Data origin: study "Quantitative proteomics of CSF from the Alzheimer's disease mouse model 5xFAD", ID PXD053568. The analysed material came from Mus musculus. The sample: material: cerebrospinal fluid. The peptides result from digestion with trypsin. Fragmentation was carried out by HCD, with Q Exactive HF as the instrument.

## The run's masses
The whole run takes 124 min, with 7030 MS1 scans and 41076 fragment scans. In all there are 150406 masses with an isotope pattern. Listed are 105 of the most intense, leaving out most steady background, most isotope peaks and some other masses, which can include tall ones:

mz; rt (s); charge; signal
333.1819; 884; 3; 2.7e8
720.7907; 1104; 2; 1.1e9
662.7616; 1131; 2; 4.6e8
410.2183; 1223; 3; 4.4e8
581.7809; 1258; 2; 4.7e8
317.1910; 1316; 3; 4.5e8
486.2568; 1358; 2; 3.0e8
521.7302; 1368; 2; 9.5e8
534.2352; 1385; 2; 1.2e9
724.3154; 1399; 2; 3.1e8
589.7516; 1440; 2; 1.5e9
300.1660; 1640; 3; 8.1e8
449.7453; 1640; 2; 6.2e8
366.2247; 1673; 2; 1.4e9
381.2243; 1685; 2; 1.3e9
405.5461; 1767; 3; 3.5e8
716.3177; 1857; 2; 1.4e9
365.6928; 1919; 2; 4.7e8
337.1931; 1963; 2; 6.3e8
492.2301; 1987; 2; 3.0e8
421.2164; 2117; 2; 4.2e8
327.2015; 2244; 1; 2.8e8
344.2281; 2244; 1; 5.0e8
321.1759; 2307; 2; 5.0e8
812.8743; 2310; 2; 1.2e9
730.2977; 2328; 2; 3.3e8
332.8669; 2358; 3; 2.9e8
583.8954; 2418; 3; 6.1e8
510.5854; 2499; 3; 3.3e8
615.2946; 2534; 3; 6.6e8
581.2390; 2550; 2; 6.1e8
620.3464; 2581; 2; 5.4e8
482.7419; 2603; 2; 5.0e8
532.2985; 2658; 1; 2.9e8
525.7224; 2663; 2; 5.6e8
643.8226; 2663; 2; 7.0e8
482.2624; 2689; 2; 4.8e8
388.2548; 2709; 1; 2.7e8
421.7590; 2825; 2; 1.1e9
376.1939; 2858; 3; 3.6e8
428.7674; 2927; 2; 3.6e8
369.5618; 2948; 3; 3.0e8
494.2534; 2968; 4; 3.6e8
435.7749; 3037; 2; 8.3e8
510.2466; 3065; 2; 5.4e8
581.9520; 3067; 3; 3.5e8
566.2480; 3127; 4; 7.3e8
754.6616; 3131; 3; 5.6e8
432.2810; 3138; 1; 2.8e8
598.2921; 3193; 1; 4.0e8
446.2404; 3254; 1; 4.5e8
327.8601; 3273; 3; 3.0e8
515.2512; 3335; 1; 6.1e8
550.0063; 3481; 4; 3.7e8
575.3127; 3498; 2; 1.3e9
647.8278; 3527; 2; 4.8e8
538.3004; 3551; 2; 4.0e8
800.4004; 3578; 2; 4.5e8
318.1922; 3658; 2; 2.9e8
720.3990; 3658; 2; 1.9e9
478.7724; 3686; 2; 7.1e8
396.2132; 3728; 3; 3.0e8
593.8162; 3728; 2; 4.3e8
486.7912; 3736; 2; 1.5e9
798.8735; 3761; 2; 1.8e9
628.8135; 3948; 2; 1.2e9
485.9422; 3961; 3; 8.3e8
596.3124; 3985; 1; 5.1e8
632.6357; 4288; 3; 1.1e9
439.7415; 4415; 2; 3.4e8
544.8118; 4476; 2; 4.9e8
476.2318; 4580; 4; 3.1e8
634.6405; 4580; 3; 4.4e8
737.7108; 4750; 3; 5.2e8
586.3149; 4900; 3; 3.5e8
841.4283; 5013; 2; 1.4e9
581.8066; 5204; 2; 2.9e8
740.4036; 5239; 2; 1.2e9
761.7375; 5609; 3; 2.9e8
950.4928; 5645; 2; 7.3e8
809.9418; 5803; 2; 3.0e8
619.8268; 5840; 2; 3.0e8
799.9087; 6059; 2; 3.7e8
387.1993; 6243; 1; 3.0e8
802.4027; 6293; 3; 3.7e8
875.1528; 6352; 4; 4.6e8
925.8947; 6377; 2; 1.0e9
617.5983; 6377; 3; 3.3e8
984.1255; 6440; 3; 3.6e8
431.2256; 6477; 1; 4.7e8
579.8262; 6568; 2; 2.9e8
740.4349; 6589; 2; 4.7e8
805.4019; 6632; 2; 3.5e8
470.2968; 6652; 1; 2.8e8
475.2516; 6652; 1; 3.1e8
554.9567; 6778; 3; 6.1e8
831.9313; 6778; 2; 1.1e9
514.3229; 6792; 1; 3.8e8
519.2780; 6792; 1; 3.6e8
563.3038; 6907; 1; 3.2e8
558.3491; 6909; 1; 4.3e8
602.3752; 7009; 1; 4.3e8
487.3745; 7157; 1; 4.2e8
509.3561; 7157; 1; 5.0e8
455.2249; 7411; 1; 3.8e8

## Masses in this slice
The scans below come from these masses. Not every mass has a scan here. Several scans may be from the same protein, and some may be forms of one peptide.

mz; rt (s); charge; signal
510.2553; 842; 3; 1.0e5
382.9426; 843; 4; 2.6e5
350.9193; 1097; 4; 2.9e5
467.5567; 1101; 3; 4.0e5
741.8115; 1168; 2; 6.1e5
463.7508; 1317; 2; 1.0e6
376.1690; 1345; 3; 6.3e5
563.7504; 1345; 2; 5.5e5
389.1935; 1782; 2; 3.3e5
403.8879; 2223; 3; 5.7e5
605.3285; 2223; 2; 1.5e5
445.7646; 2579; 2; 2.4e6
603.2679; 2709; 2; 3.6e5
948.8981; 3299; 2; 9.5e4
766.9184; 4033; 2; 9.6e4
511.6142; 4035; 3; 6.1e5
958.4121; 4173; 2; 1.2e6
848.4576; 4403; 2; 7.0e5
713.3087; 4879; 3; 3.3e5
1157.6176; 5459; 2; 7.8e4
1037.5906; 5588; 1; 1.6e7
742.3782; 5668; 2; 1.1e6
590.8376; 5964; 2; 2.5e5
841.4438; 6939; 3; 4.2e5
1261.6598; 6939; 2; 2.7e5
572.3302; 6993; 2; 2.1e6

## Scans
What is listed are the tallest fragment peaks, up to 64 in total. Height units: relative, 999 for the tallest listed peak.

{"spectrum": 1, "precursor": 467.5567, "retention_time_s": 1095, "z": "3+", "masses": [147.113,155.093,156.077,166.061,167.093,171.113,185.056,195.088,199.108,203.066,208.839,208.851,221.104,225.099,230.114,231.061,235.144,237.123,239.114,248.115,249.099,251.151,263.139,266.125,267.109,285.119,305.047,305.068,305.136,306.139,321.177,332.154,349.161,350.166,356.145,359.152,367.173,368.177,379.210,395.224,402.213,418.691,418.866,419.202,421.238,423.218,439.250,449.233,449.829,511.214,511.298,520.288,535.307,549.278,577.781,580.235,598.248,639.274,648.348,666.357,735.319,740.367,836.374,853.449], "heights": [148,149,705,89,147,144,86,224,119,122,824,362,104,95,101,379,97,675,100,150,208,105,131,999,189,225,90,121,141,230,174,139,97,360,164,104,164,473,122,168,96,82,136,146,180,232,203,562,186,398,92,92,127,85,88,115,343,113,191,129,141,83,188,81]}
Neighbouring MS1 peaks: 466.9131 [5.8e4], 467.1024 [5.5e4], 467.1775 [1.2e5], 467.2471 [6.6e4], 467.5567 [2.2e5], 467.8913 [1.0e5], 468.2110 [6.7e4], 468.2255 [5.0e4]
Hits:
  AGHLTSVHSPEEH - 0.99
From: Neurocan core protein (Ncan, P55066)
Assignments:
266.125 → b3
156.077 → y1
511.214 → y4
598.248 → y5
285.119 → y2
648.348 → b7-H2O
267.109 → y2-H2O
356.145 → int. PEE
248.115 → b3-H2O
666.357 → b7
379.210 → b4
580.235 → y5-H2O
359.152 → y6-H2O++
402.213 → b8++
549.278 → b6-H2O

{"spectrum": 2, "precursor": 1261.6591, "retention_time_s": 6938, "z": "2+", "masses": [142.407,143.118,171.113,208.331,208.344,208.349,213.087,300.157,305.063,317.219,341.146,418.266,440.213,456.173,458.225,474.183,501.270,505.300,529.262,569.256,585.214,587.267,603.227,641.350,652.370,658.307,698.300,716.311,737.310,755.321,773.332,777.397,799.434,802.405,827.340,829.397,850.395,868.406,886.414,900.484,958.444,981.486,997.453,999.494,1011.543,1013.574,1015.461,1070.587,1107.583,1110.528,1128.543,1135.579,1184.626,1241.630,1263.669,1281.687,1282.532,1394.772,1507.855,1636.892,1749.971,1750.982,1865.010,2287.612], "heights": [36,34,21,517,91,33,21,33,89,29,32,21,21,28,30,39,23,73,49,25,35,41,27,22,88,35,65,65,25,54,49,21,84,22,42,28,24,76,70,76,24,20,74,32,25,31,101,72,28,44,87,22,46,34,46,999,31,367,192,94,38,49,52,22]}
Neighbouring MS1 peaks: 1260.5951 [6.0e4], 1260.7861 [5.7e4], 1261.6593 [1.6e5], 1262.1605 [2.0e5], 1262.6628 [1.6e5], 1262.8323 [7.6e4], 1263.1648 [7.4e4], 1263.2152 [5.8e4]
Hits:
  GIETGAEDLEILPNGLTFFSTGLK - 0.99
From: Serum paraoxonase/arylesterase 1 (Pon1, P52430)
Assignments:
1281.687 → y12
1394.772 → y13
1507.855 → y14
1015.461 → b10
1636.892 → y15
652.370 → y6
1128.543 → b11
799.434 → y7
900.484 → y8
868.406 → b9-H2O
997.453 → b10-H2O
505.300 → y5
1070.587 → y10
886.414 → b9
755.321 → b8-H2O
1865.010 → y17
773.332 → b8
1750.982 → y16 isotope
529.262 → b6
1263.669 → y12-H2O
1184.626 → y11
1110.528 → b11-H2O
1749.971 → y16
658.307 → b7
143.118 → a2
1241.630 → b12
300.157 → b3
1013.574 → y9
458.225 → b5
317.219 → y3
501.270 → a6
641.350 → y12++
440.213 → b5-H2O
418.266 → y4
171.113 → b2

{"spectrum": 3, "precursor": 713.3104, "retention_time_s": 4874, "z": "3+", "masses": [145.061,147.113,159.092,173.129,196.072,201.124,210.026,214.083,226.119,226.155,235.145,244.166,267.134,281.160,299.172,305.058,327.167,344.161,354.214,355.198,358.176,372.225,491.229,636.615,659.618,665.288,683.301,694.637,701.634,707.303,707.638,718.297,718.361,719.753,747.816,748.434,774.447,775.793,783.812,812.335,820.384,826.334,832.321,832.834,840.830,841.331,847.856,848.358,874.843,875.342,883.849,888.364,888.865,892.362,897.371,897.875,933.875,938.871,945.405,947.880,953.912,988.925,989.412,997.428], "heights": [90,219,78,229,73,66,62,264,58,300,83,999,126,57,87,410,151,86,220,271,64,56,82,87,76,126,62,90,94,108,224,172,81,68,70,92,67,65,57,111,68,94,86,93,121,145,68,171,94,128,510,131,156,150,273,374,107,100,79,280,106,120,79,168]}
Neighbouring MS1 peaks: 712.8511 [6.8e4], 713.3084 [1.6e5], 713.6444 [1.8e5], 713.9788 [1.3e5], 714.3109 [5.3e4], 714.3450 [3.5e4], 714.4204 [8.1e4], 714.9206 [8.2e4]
Hits:
  GSSILNYSYPLC[Carbamidomethyl]EEDQPK with a potassium ion in place of a proton (+37.956 Da); the site is not settled - 0.40
From: Lymphocyte antigen 86 (Ly86, O88188), if the peptide is right
Assignments:
244.166 → y2
897.875 → y14++ isotope
226.155 → y2-H2O
897.371 → y14++
355.198 → y3-NH3
214.083 → b3-H2O
707.638 → precursor-NH3+++
354.214 → y3-H2O
147.113 → y1
997.428 → y16++
888.865 → y14-NH3++
327.167 → b4-H2O
841.331 → y13++ isotope
888.364 → y14-H2O++
665.288 → y16+++
840.830 → y13++
988.925 → y16-NH3++
707.303 → precursor-H2O+++
953.912 → y15++
145.061 → b2
832.321 → y13-NH3++
945.405 → y15-NH3++
783.812 → y12++
372.225 → y3

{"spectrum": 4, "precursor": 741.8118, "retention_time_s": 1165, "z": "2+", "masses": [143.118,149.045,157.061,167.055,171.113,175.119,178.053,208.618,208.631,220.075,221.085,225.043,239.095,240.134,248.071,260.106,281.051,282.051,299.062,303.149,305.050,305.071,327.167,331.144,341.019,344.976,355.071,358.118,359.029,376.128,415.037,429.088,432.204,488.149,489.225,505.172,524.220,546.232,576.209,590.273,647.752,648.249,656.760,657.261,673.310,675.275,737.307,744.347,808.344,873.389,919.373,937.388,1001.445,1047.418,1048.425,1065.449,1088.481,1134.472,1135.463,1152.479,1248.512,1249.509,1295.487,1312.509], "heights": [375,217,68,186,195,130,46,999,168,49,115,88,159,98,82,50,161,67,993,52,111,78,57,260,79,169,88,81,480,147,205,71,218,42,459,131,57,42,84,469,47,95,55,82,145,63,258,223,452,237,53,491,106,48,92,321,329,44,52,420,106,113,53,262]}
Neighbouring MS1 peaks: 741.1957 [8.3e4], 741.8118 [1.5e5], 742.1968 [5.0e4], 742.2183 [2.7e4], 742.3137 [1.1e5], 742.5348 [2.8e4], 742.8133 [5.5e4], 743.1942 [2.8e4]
Hits:
  AVC[Carbamidomethyl]SQEAM[Oxidation]TGPC[Carbamidomethyl]R - 0.99
From: Amyloid beta precursor like protein 2 (Cdebp, Q61482)
Assignments:
937.388 → y8
590.273 → y5
489.225 → y4
808.344 → y7
1152.479 → y10
143.118 → a2
1088.481 → y10-CH4SO
1065.449 → y9
1312.509 → y11
331.144 → b3
737.307 → y6
873.389 → y8-CH4SO
744.347 → y7-CH4SO
432.204 → y3
171.113 → b2
376.128 → int. C[Carbamidomethyl]SQ
673.310 → y6-CH4SO
505.172 → int. C[Carbamidomethyl]SQE
175.119 → y1
1249.509 → y11-CH4SO isotope
1248.512 → y11-CH4SO
1001.445 → y9-CH4SO
648.249 → y11-NH3++
1048.425 → y9-NH3
248.071 → int. C[Carbamidomethyl]S
657.261 → b6-H2O
358.118 → int. C[Carbamidomethyl]SQ-H2O
675.275 → b6
524.220 → y9-H2O++
656.760 → y11++
1295.487 → y11-NH3
919.373 → y8-H2O
303.149 → a3
260.106 → int. VC[Carbamidomethyl]
220.075 → int. C[Carbamidomethyl]S-CO
647.752 → y11-H2O++
1134.472 → y10-H2O
546.232 → b5

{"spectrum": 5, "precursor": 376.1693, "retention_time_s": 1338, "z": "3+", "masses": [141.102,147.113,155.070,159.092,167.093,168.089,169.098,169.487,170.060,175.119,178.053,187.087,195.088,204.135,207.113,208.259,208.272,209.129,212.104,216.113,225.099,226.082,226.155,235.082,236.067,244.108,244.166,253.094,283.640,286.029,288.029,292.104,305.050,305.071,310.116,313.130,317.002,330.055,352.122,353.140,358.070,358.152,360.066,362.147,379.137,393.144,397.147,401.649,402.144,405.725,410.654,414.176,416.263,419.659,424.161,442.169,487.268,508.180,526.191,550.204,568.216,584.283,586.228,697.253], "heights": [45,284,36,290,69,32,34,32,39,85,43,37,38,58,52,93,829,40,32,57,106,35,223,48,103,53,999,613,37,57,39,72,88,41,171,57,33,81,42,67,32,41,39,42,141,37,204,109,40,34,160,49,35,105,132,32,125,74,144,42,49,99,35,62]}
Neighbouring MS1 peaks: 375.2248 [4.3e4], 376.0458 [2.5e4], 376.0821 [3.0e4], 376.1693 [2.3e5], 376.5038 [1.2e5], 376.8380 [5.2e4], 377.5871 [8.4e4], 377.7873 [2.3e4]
Hits:
  DHGSENGWPK - 0.99
From: Lymphocyte antigen 86 (Ly86, O88188)
Assignments:
244.166 → y2
253.094 → b2
159.092 → imm W
147.113 → y1
226.155 → y2-H2O
397.147 → b4
310.116 → b3
526.191 → b5
379.137 → b4-H2O
487.268 → y4
225.099 → a2
584.283 → y5-NH3
508.180 → b5-H2O
292.104 → b3-H2O
167.093 → int. HG-CO
697.253 → b7
216.113 → int. GW-CO
244.108 → int. GW
207.113 → y3-NH3++
235.082 → b2-H2O
358.152 → int. NGW
195.088 → int. HG
442.169 → b8++

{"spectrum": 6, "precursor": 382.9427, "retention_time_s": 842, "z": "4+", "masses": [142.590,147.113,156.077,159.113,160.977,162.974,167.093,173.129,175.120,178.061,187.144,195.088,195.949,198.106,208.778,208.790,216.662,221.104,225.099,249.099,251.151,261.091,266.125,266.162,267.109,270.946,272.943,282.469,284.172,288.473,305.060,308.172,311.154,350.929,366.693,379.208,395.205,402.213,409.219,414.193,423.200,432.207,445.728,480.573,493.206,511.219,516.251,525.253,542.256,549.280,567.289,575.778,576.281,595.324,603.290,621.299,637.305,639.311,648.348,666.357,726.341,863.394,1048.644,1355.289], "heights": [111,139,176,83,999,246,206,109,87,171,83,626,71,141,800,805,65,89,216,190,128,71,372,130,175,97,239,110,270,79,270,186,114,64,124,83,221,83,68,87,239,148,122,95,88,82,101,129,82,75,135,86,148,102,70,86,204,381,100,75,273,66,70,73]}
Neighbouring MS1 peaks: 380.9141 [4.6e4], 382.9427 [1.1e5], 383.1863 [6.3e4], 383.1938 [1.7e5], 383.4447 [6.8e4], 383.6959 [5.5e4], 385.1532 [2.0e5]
Relative to scan 1, this peptide measures about 128.09 Da heavier. Recurring here: scan 1's b3, b4, b7 and b8++. Shifted by that mass: scan 1's y1 to 284.172 (y2 here), y4 to 639.311 (y5 here), y5 to 726.341 (y6 here).
Hits:
  AGHLTSVHSPEEHK - 0.99
From: Neurocan core protein (Ncan, P55066)
Assignments:
639.311 → y5
266.125 → b3
726.341 → y6
284.172 → y2
423.200 → y7-H2O++
395.205 → y3-H2O
308.172 → int. GHL
432.207 → y7++
198.106 → y3-H2O++
147.113 → y1
567.289 → b6
266.162 → y2-H2O
525.253 → y9++
445.728 → b9++
311.154 → y5-H2O++
142.590 → y2++
516.251 → y9-H2O++
648.348 → b7-H2O
493.206 → int. PEEH
575.778 → y10++
621.299 → y5-H2O
379.208 → b4
402.213 → b8++
542.256 → y4
288.473 → y7+++
666.357 → b7
549.280 → b6-H2O
409.219 → int. GHLT
863.394 → y7
350.929 → y12++++

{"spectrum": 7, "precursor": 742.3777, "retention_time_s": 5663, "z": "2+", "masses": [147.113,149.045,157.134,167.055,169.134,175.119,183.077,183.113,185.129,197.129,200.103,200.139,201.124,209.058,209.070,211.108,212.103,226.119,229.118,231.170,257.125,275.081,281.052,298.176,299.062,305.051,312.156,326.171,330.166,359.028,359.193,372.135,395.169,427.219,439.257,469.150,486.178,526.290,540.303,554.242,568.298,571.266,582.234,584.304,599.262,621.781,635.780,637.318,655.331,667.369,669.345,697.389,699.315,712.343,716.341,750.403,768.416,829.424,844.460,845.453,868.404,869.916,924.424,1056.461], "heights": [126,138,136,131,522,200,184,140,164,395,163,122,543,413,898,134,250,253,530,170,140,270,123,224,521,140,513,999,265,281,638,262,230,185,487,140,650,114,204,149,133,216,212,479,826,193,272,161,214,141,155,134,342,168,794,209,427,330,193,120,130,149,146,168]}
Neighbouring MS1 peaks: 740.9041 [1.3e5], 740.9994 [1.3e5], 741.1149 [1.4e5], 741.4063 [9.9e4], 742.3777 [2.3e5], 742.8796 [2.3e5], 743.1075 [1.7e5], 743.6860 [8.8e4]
Hits:
  EVTPVELPNC[Carbamidomethyl]NLV - 0.99
From: Serum paraoxonase/arylesterase 1 (Pon1, P52430)
Assignments:
326.171 → int. PVE
599.262 → int. PNC[Carbamidomethyl]NL
716.341 → y6
486.178 → int. PNC[Carbamidomethyl]N
201.124 → a2
229.118 → b2
312.156 → b3-H2O
439.257 → int. PVEL
768.416 → b7
699.315 → y6-NH3
829.424 → y7
330.166 → b3
372.135 → int. PNC[Carbamidomethyl]
298.176 → int. VTP
655.331 → b6
750.403 → b7-H2O
427.219 → b4
231.170 → y2
637.318 → b6-H2O
211.108 → b2-H2O
526.290 → b5

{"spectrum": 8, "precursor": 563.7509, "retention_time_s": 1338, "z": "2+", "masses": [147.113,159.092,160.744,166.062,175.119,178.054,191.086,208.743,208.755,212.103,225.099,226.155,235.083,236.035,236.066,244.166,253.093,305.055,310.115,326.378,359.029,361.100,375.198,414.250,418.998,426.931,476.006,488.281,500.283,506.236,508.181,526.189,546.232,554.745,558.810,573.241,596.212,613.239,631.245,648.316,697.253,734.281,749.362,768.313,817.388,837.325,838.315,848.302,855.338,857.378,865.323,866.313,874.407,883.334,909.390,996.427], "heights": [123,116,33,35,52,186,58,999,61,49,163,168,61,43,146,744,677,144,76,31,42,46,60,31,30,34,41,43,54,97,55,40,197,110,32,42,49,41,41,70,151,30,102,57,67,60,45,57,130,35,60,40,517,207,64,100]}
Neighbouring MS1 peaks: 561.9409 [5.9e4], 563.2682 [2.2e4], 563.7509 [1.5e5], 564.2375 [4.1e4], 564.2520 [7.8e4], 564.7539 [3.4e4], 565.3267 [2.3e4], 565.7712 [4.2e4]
The same neutral mass as scan 5, in a different charge state and at about the same time. Shared peaks include that scan's b2, b3, b5, b7, y1 and y2.
Hits:
  DHGSENGWPK - 0.99
From: Lymphocyte antigen 86 (Ly86, O88188)
Assignments:
244.166 → y2
253.093 → b2
874.407 → y8
883.334 → b8
226.155 → y2-H2O
225.099 → a2
697.253 → b7
855.338 → a8
147.113 → y1
159.092 → imm W
554.745 → precursor-H2O++
506.236 → y9++
310.115 → b3
817.388 → y7
235.083 → b2-H2O
865.323 → b8-H2O
508.181 → b5-H2O
866.313 → b8-NH3
526.189 → b5
857.378 → y8-NH3

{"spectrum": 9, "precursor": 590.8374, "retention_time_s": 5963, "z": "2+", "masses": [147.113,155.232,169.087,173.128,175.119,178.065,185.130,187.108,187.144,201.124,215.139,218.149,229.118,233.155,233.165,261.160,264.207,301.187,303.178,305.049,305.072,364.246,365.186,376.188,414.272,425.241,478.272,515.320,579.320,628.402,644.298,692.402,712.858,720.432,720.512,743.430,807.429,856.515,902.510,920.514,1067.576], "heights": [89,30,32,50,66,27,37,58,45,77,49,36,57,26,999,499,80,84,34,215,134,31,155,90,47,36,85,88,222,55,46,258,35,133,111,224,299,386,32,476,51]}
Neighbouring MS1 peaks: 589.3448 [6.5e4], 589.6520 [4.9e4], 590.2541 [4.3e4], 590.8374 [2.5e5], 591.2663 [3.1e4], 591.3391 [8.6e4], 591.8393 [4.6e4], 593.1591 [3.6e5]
Hits:
  LFLDITLM[Oxidation]AK - 0.99
From: Lymphocyte antigen 86 (Ly86, O88188)
Assignments:
233.165 → a2
261.160 → b2
920.514 → y8
856.515 → y8-CH4SO
807.429 → y7
692.402 → y6
743.430 → y7-CH4SO
579.320 → y5
365.186 → y3
376.188 → int. FLD
147.113 → y1
515.320 → y5-CH4SO
478.272 → y4
301.187 → y3-CH4SO
201.124 → y2-NH3
229.118 → int. LD
628.402 → y6-CH4SO
1067.576 → y9
215.139 → int. IT
414.272 → y4-CH4SO
187.144 → int. IT-CO
218.149 → y2
902.510 → y8-H2O

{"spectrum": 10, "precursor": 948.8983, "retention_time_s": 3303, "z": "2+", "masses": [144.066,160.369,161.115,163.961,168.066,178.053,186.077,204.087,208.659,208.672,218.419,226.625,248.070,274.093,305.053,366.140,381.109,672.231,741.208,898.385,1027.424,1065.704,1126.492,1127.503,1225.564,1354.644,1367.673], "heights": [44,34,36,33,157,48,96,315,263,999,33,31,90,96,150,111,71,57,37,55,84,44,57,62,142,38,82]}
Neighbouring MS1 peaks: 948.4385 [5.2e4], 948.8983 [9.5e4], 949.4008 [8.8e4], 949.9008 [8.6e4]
Hits:
  HTAC[Carbamidomethyl]NSGGLEVVYQSC[Carbamidomethyl]D - 0.90
From: Lymphocyte antigen 86 (Ly86, O88188)
Assignments:
1225.564 → b12
1027.424 → b10
381.109 → y3
1127.503 → b11 isotope
672.231 → y5
1126.492 → b11
898.385 → b9

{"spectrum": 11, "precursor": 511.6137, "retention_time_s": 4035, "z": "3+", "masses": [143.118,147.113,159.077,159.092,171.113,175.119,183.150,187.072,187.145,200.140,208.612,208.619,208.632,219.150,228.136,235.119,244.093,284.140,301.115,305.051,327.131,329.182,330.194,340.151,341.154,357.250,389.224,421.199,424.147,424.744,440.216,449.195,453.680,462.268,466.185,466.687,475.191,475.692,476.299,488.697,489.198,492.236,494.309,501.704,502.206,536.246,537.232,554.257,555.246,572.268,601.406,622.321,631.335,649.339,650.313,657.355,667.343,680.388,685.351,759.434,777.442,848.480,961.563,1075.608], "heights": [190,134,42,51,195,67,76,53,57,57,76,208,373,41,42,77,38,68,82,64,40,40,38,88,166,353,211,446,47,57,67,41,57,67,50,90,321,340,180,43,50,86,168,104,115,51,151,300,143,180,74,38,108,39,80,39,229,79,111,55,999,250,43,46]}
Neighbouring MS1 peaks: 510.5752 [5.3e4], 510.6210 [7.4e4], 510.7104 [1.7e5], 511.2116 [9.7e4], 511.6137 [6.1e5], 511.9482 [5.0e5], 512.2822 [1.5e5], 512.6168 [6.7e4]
Hits:
  LGTGENLAPWHPIK - 0.99
From: Neuronal pentraxin-2 (Nptx2, O70340)
Assignments:
777.442 → y6
421.199 → int. PWH
357.250 → y3
554.257 → b6-H2O
848.480 → y7
667.343 → b7-H2O
389.224 → y6++
171.113 → b2
143.118 → a2
476.299 → y4-H2O
572.268 → b6
494.309 → y4
555.246 → b6-NH3
147.113 → y1
685.351 → b7
631.335 → y11++
492.236 → int. APWH
301.115 → int. GEN
680.388 → y5
235.119 → int. HP
284.140 → int. PW
440.216 → b5-H2O
200.140 → int. NL-CO
424.744 → y7++
187.072 → int. GE
159.092 → imm W
1075.608 → y9
961.563 → y8
159.077 → int. GT
228.136 → int. NL
329.182 → b4
657.355 → a7
244.093 → int. EN

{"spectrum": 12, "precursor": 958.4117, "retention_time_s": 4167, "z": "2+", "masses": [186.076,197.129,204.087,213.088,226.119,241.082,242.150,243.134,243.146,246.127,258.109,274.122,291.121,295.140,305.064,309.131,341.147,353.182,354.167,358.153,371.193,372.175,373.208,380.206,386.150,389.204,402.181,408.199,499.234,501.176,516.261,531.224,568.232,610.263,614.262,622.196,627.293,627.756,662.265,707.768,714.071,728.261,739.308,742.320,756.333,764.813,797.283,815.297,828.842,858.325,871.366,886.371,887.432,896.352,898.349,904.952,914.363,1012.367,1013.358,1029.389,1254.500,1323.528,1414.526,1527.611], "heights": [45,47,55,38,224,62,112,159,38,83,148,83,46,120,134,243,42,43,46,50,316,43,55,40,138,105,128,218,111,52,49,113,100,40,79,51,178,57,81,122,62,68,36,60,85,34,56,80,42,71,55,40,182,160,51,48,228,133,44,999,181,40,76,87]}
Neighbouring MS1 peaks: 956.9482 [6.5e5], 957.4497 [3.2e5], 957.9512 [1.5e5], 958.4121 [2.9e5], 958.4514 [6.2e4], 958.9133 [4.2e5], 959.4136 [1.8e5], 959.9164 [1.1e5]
Hits:
  NGHVC[Carbamidomethyl]C[Carbamidomethyl]SVDPQC[Carbamidomethyl]LQEL - 0.75
Assignments:
1029.389 → b9
371.193 → y3-H2O
309.131 → b3
914.363 → b8
226.119 → int. PQ
408.199 → b4
887.432 → y7
1254.500 → b11
627.293 → int. PQC[Carbamidomethyl]LQ
896.352 → b8-H2O
243.134 → y2-H2O
258.109 → int. QE
386.150 → int. PQC[Carbamidomethyl]
1012.367 → b9-NH3
402.181 → int. QC[Carbamidomethyl]L
707.768 → b12++
531.224 → int. C[Carbamidomethyl]LQE
242.150 → int. LQ
499.234 → int. PQC[Carbamidomethyl]L
389.204 → y3
568.232 → b5
1527.611 → b13
756.333 → int. PQC[Carbamidomethyl]LQE
246.127 → int. C[Carbamidomethyl]L-CO
274.122 → int. C[Carbamidomethyl]L
815.297 → b7
1414.526 → b12
728.261 → b6
627.756 → b11++
797.283 → b7-H2O
501.176 → int. DPQC[Carbamidomethyl]
291.121 → b3-H2O
372.175 → y3-NH3
341.147 → int. DPQ
380.206 → a4
886.371 → a8
213.088 → int. DP

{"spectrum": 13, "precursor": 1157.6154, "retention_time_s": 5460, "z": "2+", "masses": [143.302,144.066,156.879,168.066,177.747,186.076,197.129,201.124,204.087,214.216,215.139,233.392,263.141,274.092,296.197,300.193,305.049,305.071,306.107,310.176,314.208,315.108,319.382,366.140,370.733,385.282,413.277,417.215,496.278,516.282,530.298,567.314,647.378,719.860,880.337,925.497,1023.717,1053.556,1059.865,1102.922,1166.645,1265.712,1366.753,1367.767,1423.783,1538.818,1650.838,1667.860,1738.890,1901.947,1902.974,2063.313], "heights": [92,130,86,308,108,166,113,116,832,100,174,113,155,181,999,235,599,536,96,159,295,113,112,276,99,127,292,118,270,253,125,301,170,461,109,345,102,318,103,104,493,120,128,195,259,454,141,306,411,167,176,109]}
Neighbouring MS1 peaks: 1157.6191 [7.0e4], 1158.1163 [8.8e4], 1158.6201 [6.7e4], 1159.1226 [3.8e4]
Hits:
  ITVVYAEN[Deamidated]GTVLQGTTVASVYK - 0.99
From: Serum paraoxonase/arylesterase 1 (Pon1, P52430)
Assignments:
296.197 → b3-H2O
1166.645 → y11
1538.818 → y15
1738.890 → y17
925.497 → y9
1053.556 → y10
1667.860 → y16
567.314 → y5
314.208 → b3
413.277 → b4
496.278 → y4
1423.783 → y14
300.193 → int. TVV
1367.767 → y13 isotope
215.139 → b2
647.378 → b6
1901.947 → y18
310.176 → y2
263.141 → int. VY
1650.838 → y16-NH3
1366.753 → y13
385.282 → a4
1265.712 → y12
201.124 → int. TV
197.129 → b2-H2O

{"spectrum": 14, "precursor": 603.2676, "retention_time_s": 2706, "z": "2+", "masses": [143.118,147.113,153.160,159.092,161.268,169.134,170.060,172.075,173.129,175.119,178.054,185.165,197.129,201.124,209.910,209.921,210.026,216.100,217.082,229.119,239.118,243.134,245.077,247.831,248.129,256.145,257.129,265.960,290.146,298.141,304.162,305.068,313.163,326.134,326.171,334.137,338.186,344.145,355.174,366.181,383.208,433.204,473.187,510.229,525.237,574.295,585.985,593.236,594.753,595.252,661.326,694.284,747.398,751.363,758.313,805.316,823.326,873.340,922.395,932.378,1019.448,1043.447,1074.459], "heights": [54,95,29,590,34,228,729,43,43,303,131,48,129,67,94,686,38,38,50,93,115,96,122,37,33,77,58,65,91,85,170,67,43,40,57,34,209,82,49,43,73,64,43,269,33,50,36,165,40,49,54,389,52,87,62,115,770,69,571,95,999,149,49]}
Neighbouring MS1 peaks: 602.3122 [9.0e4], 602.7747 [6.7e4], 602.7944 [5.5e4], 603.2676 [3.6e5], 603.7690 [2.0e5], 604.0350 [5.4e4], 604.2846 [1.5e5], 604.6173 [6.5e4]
Hits:
  WPVETC[Carbamidomethyl]EER - 0.99
From: Neuronal pentraxin-2 (Nptx2, O70340)
Assignments:
1019.448 → y8
823.326 → y6
159.092 → imm W
922.395 → y7
694.284 → y5
175.119 → y1
510.229 → y8++
169.134 → int. PV-CO
304.162 → y2
593.236 → y4
197.129 → int. PV
805.316 → y6-H2O
229.119 → int. VE
256.145 → a2
383.208 → b3
201.124 → int. VE-CO
433.204 → y3
326.171 → int. PVE
595.252 → precursor-NH3++ isotope
594.753 → precursor-NH3++

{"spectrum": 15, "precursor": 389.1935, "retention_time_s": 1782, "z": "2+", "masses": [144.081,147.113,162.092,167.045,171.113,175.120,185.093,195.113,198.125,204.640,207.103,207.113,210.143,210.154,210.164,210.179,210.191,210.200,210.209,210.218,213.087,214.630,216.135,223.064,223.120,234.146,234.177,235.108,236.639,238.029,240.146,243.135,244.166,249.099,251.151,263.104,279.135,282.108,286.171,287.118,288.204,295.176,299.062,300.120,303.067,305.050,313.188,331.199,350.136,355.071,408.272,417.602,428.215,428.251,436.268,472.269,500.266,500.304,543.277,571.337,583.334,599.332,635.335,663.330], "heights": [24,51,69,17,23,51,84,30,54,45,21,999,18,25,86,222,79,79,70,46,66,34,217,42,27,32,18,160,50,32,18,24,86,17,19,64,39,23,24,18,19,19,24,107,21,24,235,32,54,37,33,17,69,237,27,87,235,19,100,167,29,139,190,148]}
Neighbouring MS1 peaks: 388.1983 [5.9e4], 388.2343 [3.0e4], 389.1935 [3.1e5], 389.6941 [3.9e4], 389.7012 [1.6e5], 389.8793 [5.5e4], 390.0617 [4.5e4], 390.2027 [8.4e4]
Hits:
  SFDPSKP - 0.80
From: Serum paraoxonase/arylesterase 1 (Pon1, P52430), if the peptide is right
Assignments:
207.113 → a2
428.251 → y4
313.188 → y3-H2O
235.108 → b2
300.120 → int. DPS
543.277 → y5
244.166 → y2
428.215 → int. DPSK
350.136 → b3
214.630 → y4++
331.199 → y3
282.108 → int. DPS-H2O

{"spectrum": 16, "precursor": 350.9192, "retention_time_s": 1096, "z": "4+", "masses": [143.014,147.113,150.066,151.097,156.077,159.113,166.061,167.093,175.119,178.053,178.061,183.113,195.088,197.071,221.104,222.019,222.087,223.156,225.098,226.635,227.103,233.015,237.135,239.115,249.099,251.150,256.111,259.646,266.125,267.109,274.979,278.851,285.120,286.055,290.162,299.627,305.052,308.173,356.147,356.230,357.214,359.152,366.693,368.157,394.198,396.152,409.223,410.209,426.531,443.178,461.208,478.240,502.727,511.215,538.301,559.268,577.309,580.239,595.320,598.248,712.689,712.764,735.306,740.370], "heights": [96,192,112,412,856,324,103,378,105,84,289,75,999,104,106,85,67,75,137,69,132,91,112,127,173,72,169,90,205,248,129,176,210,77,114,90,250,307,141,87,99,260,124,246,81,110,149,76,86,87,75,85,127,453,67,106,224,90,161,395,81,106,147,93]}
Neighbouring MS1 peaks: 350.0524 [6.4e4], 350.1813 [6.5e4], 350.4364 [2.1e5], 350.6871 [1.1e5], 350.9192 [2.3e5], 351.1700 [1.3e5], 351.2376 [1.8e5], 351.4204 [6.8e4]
Same neutral mass as scan 1, in a different charge state and at about the same time. The peaks in common include scan 1's b3, y1, y2, y4 and y5.
Hits:
  AGHLTSVHSPEEH - 0.99
From: Neurocan core protein (Ncan, P55066)
Assignments:
156.077 → y1
511.215 → y4
598.248 → y5
308.173 → int. GHL
359.152 → y6-H2O++
267.109 → y2-H2O
368.157 → y6++
285.120 → y2
266.125 → b3
256.111 → y4++
409.223 → int. GHLT
735.306 → y6
356.147 → int. PEE
502.727 → y9-H2O++
396.152 → y3-H2O
559.268 → y10-H2O++
580.239 → y5-H2O
299.627 → y5++
443.178 → int. SPEE
461.208 → y8++

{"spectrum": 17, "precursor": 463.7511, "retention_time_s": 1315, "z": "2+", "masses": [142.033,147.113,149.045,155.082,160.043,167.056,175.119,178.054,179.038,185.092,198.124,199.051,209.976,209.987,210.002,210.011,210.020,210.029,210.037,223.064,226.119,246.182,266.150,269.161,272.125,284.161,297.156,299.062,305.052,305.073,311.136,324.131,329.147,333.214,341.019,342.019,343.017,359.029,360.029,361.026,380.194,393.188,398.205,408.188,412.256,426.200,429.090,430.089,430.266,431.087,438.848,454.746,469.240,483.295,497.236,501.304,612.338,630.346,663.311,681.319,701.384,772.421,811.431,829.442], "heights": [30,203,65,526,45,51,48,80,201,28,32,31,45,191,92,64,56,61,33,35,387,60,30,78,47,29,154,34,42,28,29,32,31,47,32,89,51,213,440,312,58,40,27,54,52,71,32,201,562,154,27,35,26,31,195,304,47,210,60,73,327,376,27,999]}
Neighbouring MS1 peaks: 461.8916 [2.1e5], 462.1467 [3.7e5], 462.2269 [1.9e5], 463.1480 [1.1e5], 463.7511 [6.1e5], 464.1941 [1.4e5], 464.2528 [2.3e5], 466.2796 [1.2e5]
Hits:
  PGAAEAPSVK - 0.99
From: Neurocan core protein (Ncan, P55066)
Assignments:
829.442 → y9
430.266 → y4
155.082 → b2
226.119 → b3
772.421 → y8
701.384 → y7
501.304 → y5
630.346 → y6
147.113 → y1
497.236 → b6
297.156 → b4
269.161 → a4
681.319 → b8
426.200 → b5
663.311 → b8-H2O
246.182 → y2
408.188 → b5-H2O
412.256 → y4-H2O
612.338 → y6-H2O
333.214 → y3
272.125 → int. AAE
454.746 → precursor-H2O++
198.124 → a3
329.147 → int. GAAE
483.295 → y5-H2O
266.150 → int. PSV-H2O
284.161 → int. PSV
185.092 → int. PS
398.205 → a5
811.431 → y9-H2O
469.240 → a6

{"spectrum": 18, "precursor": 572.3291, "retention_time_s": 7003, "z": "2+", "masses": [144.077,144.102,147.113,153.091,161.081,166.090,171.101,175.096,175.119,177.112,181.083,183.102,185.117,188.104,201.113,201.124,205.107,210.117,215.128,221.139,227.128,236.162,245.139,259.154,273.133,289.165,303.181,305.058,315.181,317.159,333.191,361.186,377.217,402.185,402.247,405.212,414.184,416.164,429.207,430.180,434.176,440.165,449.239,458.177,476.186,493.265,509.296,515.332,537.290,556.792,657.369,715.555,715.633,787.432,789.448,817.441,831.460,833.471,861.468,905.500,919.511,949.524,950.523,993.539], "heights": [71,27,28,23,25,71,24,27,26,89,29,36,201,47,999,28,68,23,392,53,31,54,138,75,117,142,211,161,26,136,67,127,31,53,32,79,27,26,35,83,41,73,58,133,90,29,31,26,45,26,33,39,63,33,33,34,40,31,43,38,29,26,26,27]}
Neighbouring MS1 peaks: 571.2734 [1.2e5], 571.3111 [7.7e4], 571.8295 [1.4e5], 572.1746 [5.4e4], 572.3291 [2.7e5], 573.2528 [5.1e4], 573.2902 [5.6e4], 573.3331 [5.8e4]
Hits: unknown

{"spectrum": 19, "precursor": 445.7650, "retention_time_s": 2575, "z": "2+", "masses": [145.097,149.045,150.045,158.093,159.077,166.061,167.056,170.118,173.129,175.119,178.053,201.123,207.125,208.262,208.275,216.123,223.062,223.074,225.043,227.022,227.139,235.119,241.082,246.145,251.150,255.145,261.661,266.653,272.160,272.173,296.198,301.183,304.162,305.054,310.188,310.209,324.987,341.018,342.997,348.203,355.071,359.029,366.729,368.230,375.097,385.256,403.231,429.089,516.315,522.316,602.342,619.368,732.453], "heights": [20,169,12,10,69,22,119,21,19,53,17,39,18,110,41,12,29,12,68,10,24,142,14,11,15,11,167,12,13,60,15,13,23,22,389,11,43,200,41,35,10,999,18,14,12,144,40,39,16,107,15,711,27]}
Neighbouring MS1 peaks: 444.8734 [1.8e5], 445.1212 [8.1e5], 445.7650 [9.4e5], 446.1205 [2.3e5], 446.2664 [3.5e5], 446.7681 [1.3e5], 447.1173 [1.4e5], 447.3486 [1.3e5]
Hits:
  SAIPHLPR - 0.99
From: Neurocan core protein (Ncan, P55066)
Assignments:
261.661 → y4++
385.256 → y3
235.119 → int. PH
522.316 → y4
159.077 → b2
272.173 → y2
175.119 → y1
348.203 → int. IPH
732.453 → y6
366.729 → y6++
207.125 → int. PH-CO
251.150 → int. HL
602.342 → y5-NH3
368.230 → y3-NH3
272.160 → b3
255.145 → y2-NH3
158.093 → y1-NH3

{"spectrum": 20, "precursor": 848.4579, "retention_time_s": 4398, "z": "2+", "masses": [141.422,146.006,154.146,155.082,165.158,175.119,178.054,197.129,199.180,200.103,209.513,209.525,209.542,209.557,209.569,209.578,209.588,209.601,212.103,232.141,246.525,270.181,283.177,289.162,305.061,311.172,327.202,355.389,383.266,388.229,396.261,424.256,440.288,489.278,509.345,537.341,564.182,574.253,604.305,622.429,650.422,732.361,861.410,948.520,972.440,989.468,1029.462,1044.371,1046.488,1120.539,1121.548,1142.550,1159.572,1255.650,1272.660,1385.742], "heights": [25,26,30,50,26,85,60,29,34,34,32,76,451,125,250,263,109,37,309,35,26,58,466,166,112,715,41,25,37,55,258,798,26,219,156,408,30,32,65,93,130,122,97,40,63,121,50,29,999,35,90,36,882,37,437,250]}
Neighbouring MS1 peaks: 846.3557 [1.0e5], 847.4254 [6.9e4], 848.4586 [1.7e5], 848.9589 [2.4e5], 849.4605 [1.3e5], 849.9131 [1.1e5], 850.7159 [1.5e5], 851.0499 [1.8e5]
Hits:
  PGGVLILGQEQDTVGGR - 0.99
From: Neuronal pentraxin-2 (Nptx2, O70340)
Assignments:
1046.488 → y10
1159.572 → y11
424.256 → b5
311.172 → b4
283.177 → a4
1272.660 → y12
537.341 → b6
212.103 → b3
396.261 → a5
1385.742 → y13
489.278 → y5
289.162 → y3
509.345 → a6
650.422 → b7
732.361 → y7
989.468 → y9
861.410 → y8
622.429 → a7
175.119 → y1
604.305 → y6
972.440 → y9-NH3
270.181 → int. GVL
388.229 → y4
155.082 → b2
1029.462 → y10-NH3
327.202 → int. GGVL
383.266 → int. GVLI
1142.550 → y11-NH3
232.141 → y2

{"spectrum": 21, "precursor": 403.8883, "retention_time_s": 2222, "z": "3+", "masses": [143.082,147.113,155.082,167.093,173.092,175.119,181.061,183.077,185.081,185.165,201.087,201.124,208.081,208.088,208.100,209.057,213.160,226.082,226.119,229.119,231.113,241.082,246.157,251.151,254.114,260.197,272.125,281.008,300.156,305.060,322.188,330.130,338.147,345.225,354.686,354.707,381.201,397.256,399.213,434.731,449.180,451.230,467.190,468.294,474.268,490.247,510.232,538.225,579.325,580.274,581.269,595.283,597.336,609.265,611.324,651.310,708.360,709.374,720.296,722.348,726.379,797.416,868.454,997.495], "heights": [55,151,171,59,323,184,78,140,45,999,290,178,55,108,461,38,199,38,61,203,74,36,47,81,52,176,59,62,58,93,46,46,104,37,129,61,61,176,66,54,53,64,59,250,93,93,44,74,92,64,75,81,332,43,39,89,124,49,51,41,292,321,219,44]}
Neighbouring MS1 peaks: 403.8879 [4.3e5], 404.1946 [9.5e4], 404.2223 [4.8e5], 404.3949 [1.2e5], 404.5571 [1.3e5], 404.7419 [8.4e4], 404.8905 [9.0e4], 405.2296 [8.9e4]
Hits:
  LVEAAEEAHLK - 0.99
From: Voltage-dependent calcium channel subunit alpha-2/delta-3 (Cacna2d3, Q9Z1L5)
Assignments:
185.165 → a2
597.336 → y5
173.092 → int. EA-CO
797.416 → y7
726.379 → y6
201.087 → int. EA
468.294 → y4
868.454 → y8
229.119 → int. VE
213.160 → b2
201.124 → int. VE-CO
397.256 → y3
260.197 → y2
147.113 → y1
183.077 → int. EA-H2O
354.686 → y6-H2O++
338.147 → int. EAH
490.247 → y9-H2O++
579.325 → y5-H2O
251.151 → int. HL
399.213 → y7++
451.230 → int. EAHL
467.190 → int. EEAH
272.125 → int. EAA
300.156 → int. VEA
143.082 → int. AA
434.731 → y8++
254.114 → int. EAA-H2O
322.188 → int. AHL
330.130 → int. AEE
997.495 → y9

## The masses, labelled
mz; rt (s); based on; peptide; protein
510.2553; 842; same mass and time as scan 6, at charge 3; AGHLTSVHSPEEHK; Ncan
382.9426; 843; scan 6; AGHLTSVHSPEEHK; Ncan
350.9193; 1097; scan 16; AGHLTSVHSPEEH; Ncan
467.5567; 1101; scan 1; AGHLTSVHSPEEH; Ncan
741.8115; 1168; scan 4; AVC[Carbamidomethyl]SQEAM[Oxidation]TGPC[Carbamidomethyl]R; Cdebp
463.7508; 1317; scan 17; PGAAEAPSVK; Ncan
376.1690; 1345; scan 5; DHGSENGWPK; Ly86
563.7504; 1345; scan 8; DHGSENGWPK; Ly86
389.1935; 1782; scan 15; SFDPSKP (uncertain); Pon1, if the peptide is right
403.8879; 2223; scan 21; LVEAAEEAHLK; Cacna2d3
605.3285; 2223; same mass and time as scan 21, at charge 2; LVEAAEEAHLK; Cacna2d3
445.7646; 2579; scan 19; SAIPHLPR; Ncan
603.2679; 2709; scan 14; WPVETC[Carbamidomethyl]EER; Nptx2
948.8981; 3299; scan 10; HTAC[Carbamidomethyl]NSGGLEVVYQSC[Carbamidomethyl]D; Ly86
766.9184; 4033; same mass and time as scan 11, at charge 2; LGTGENLAPWHPIK; Nptx2
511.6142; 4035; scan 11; LGTGENLAPWHPIK; Nptx2
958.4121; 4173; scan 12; NGHVC[Carbamidomethyl]C[Carbamidomethyl]SVDPQC[Carbamidomethyl]LQEL (uncertain); -
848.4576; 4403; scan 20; PGGVLILGQEQDTVGGR; Nptx2
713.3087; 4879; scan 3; GSSILNYSYPLC[Carbamidomethyl]EEDQPK and a potassium ion in place of a proton (+37.956 Da), position not fixed by the fragments (only a guess); Ly86, if the peptide is right
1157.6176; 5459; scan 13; ITVVYAEN[Deamidated]GTVLQGTTVASVYK; Pon1
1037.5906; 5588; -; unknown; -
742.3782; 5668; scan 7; EVTPVELPNC[Carbamidomethyl]NLV; Pon1
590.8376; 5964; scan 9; LFLDITLM[Oxidation]AK; Ly86
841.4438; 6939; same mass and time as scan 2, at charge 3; GIETGAEDLEILPNGLTFFSTGLK; Pon1
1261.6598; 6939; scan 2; GIETGAEDLEILPNGLTFFSTGLK; Pon1
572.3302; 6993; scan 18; unknown; -

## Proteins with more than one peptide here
- Scans 1, 6, 16, 17 and 19: 4 peptides of Neurocan core protein (Ncan, P55066). These scans cover residues 589-606 and 1072-1085 of its 1268 residues.
- Scans 2, 7 and 13: 3 peptides of Serum paraoxonase/arylesterase 1 (Pon1, P52430). These scans cover residues 33-45, 47-70 and 317-338 of its 355 residues. Scan 15 may belong here too.
- Scans 5, 8, 9 and 10: 3 peptides of Lymphocyte antigen 86 (Ly86, O88188). These scans cover residues 20-46 and 81-90 of its 162 residues. Scan 3 may belong here too.
- Scans 11, 14 and 20: 3 peptides of Neuronal pentraxin-2 (Nptx2, O70340). These scans cover residues 330-360 and 417-425 of its 429 residues.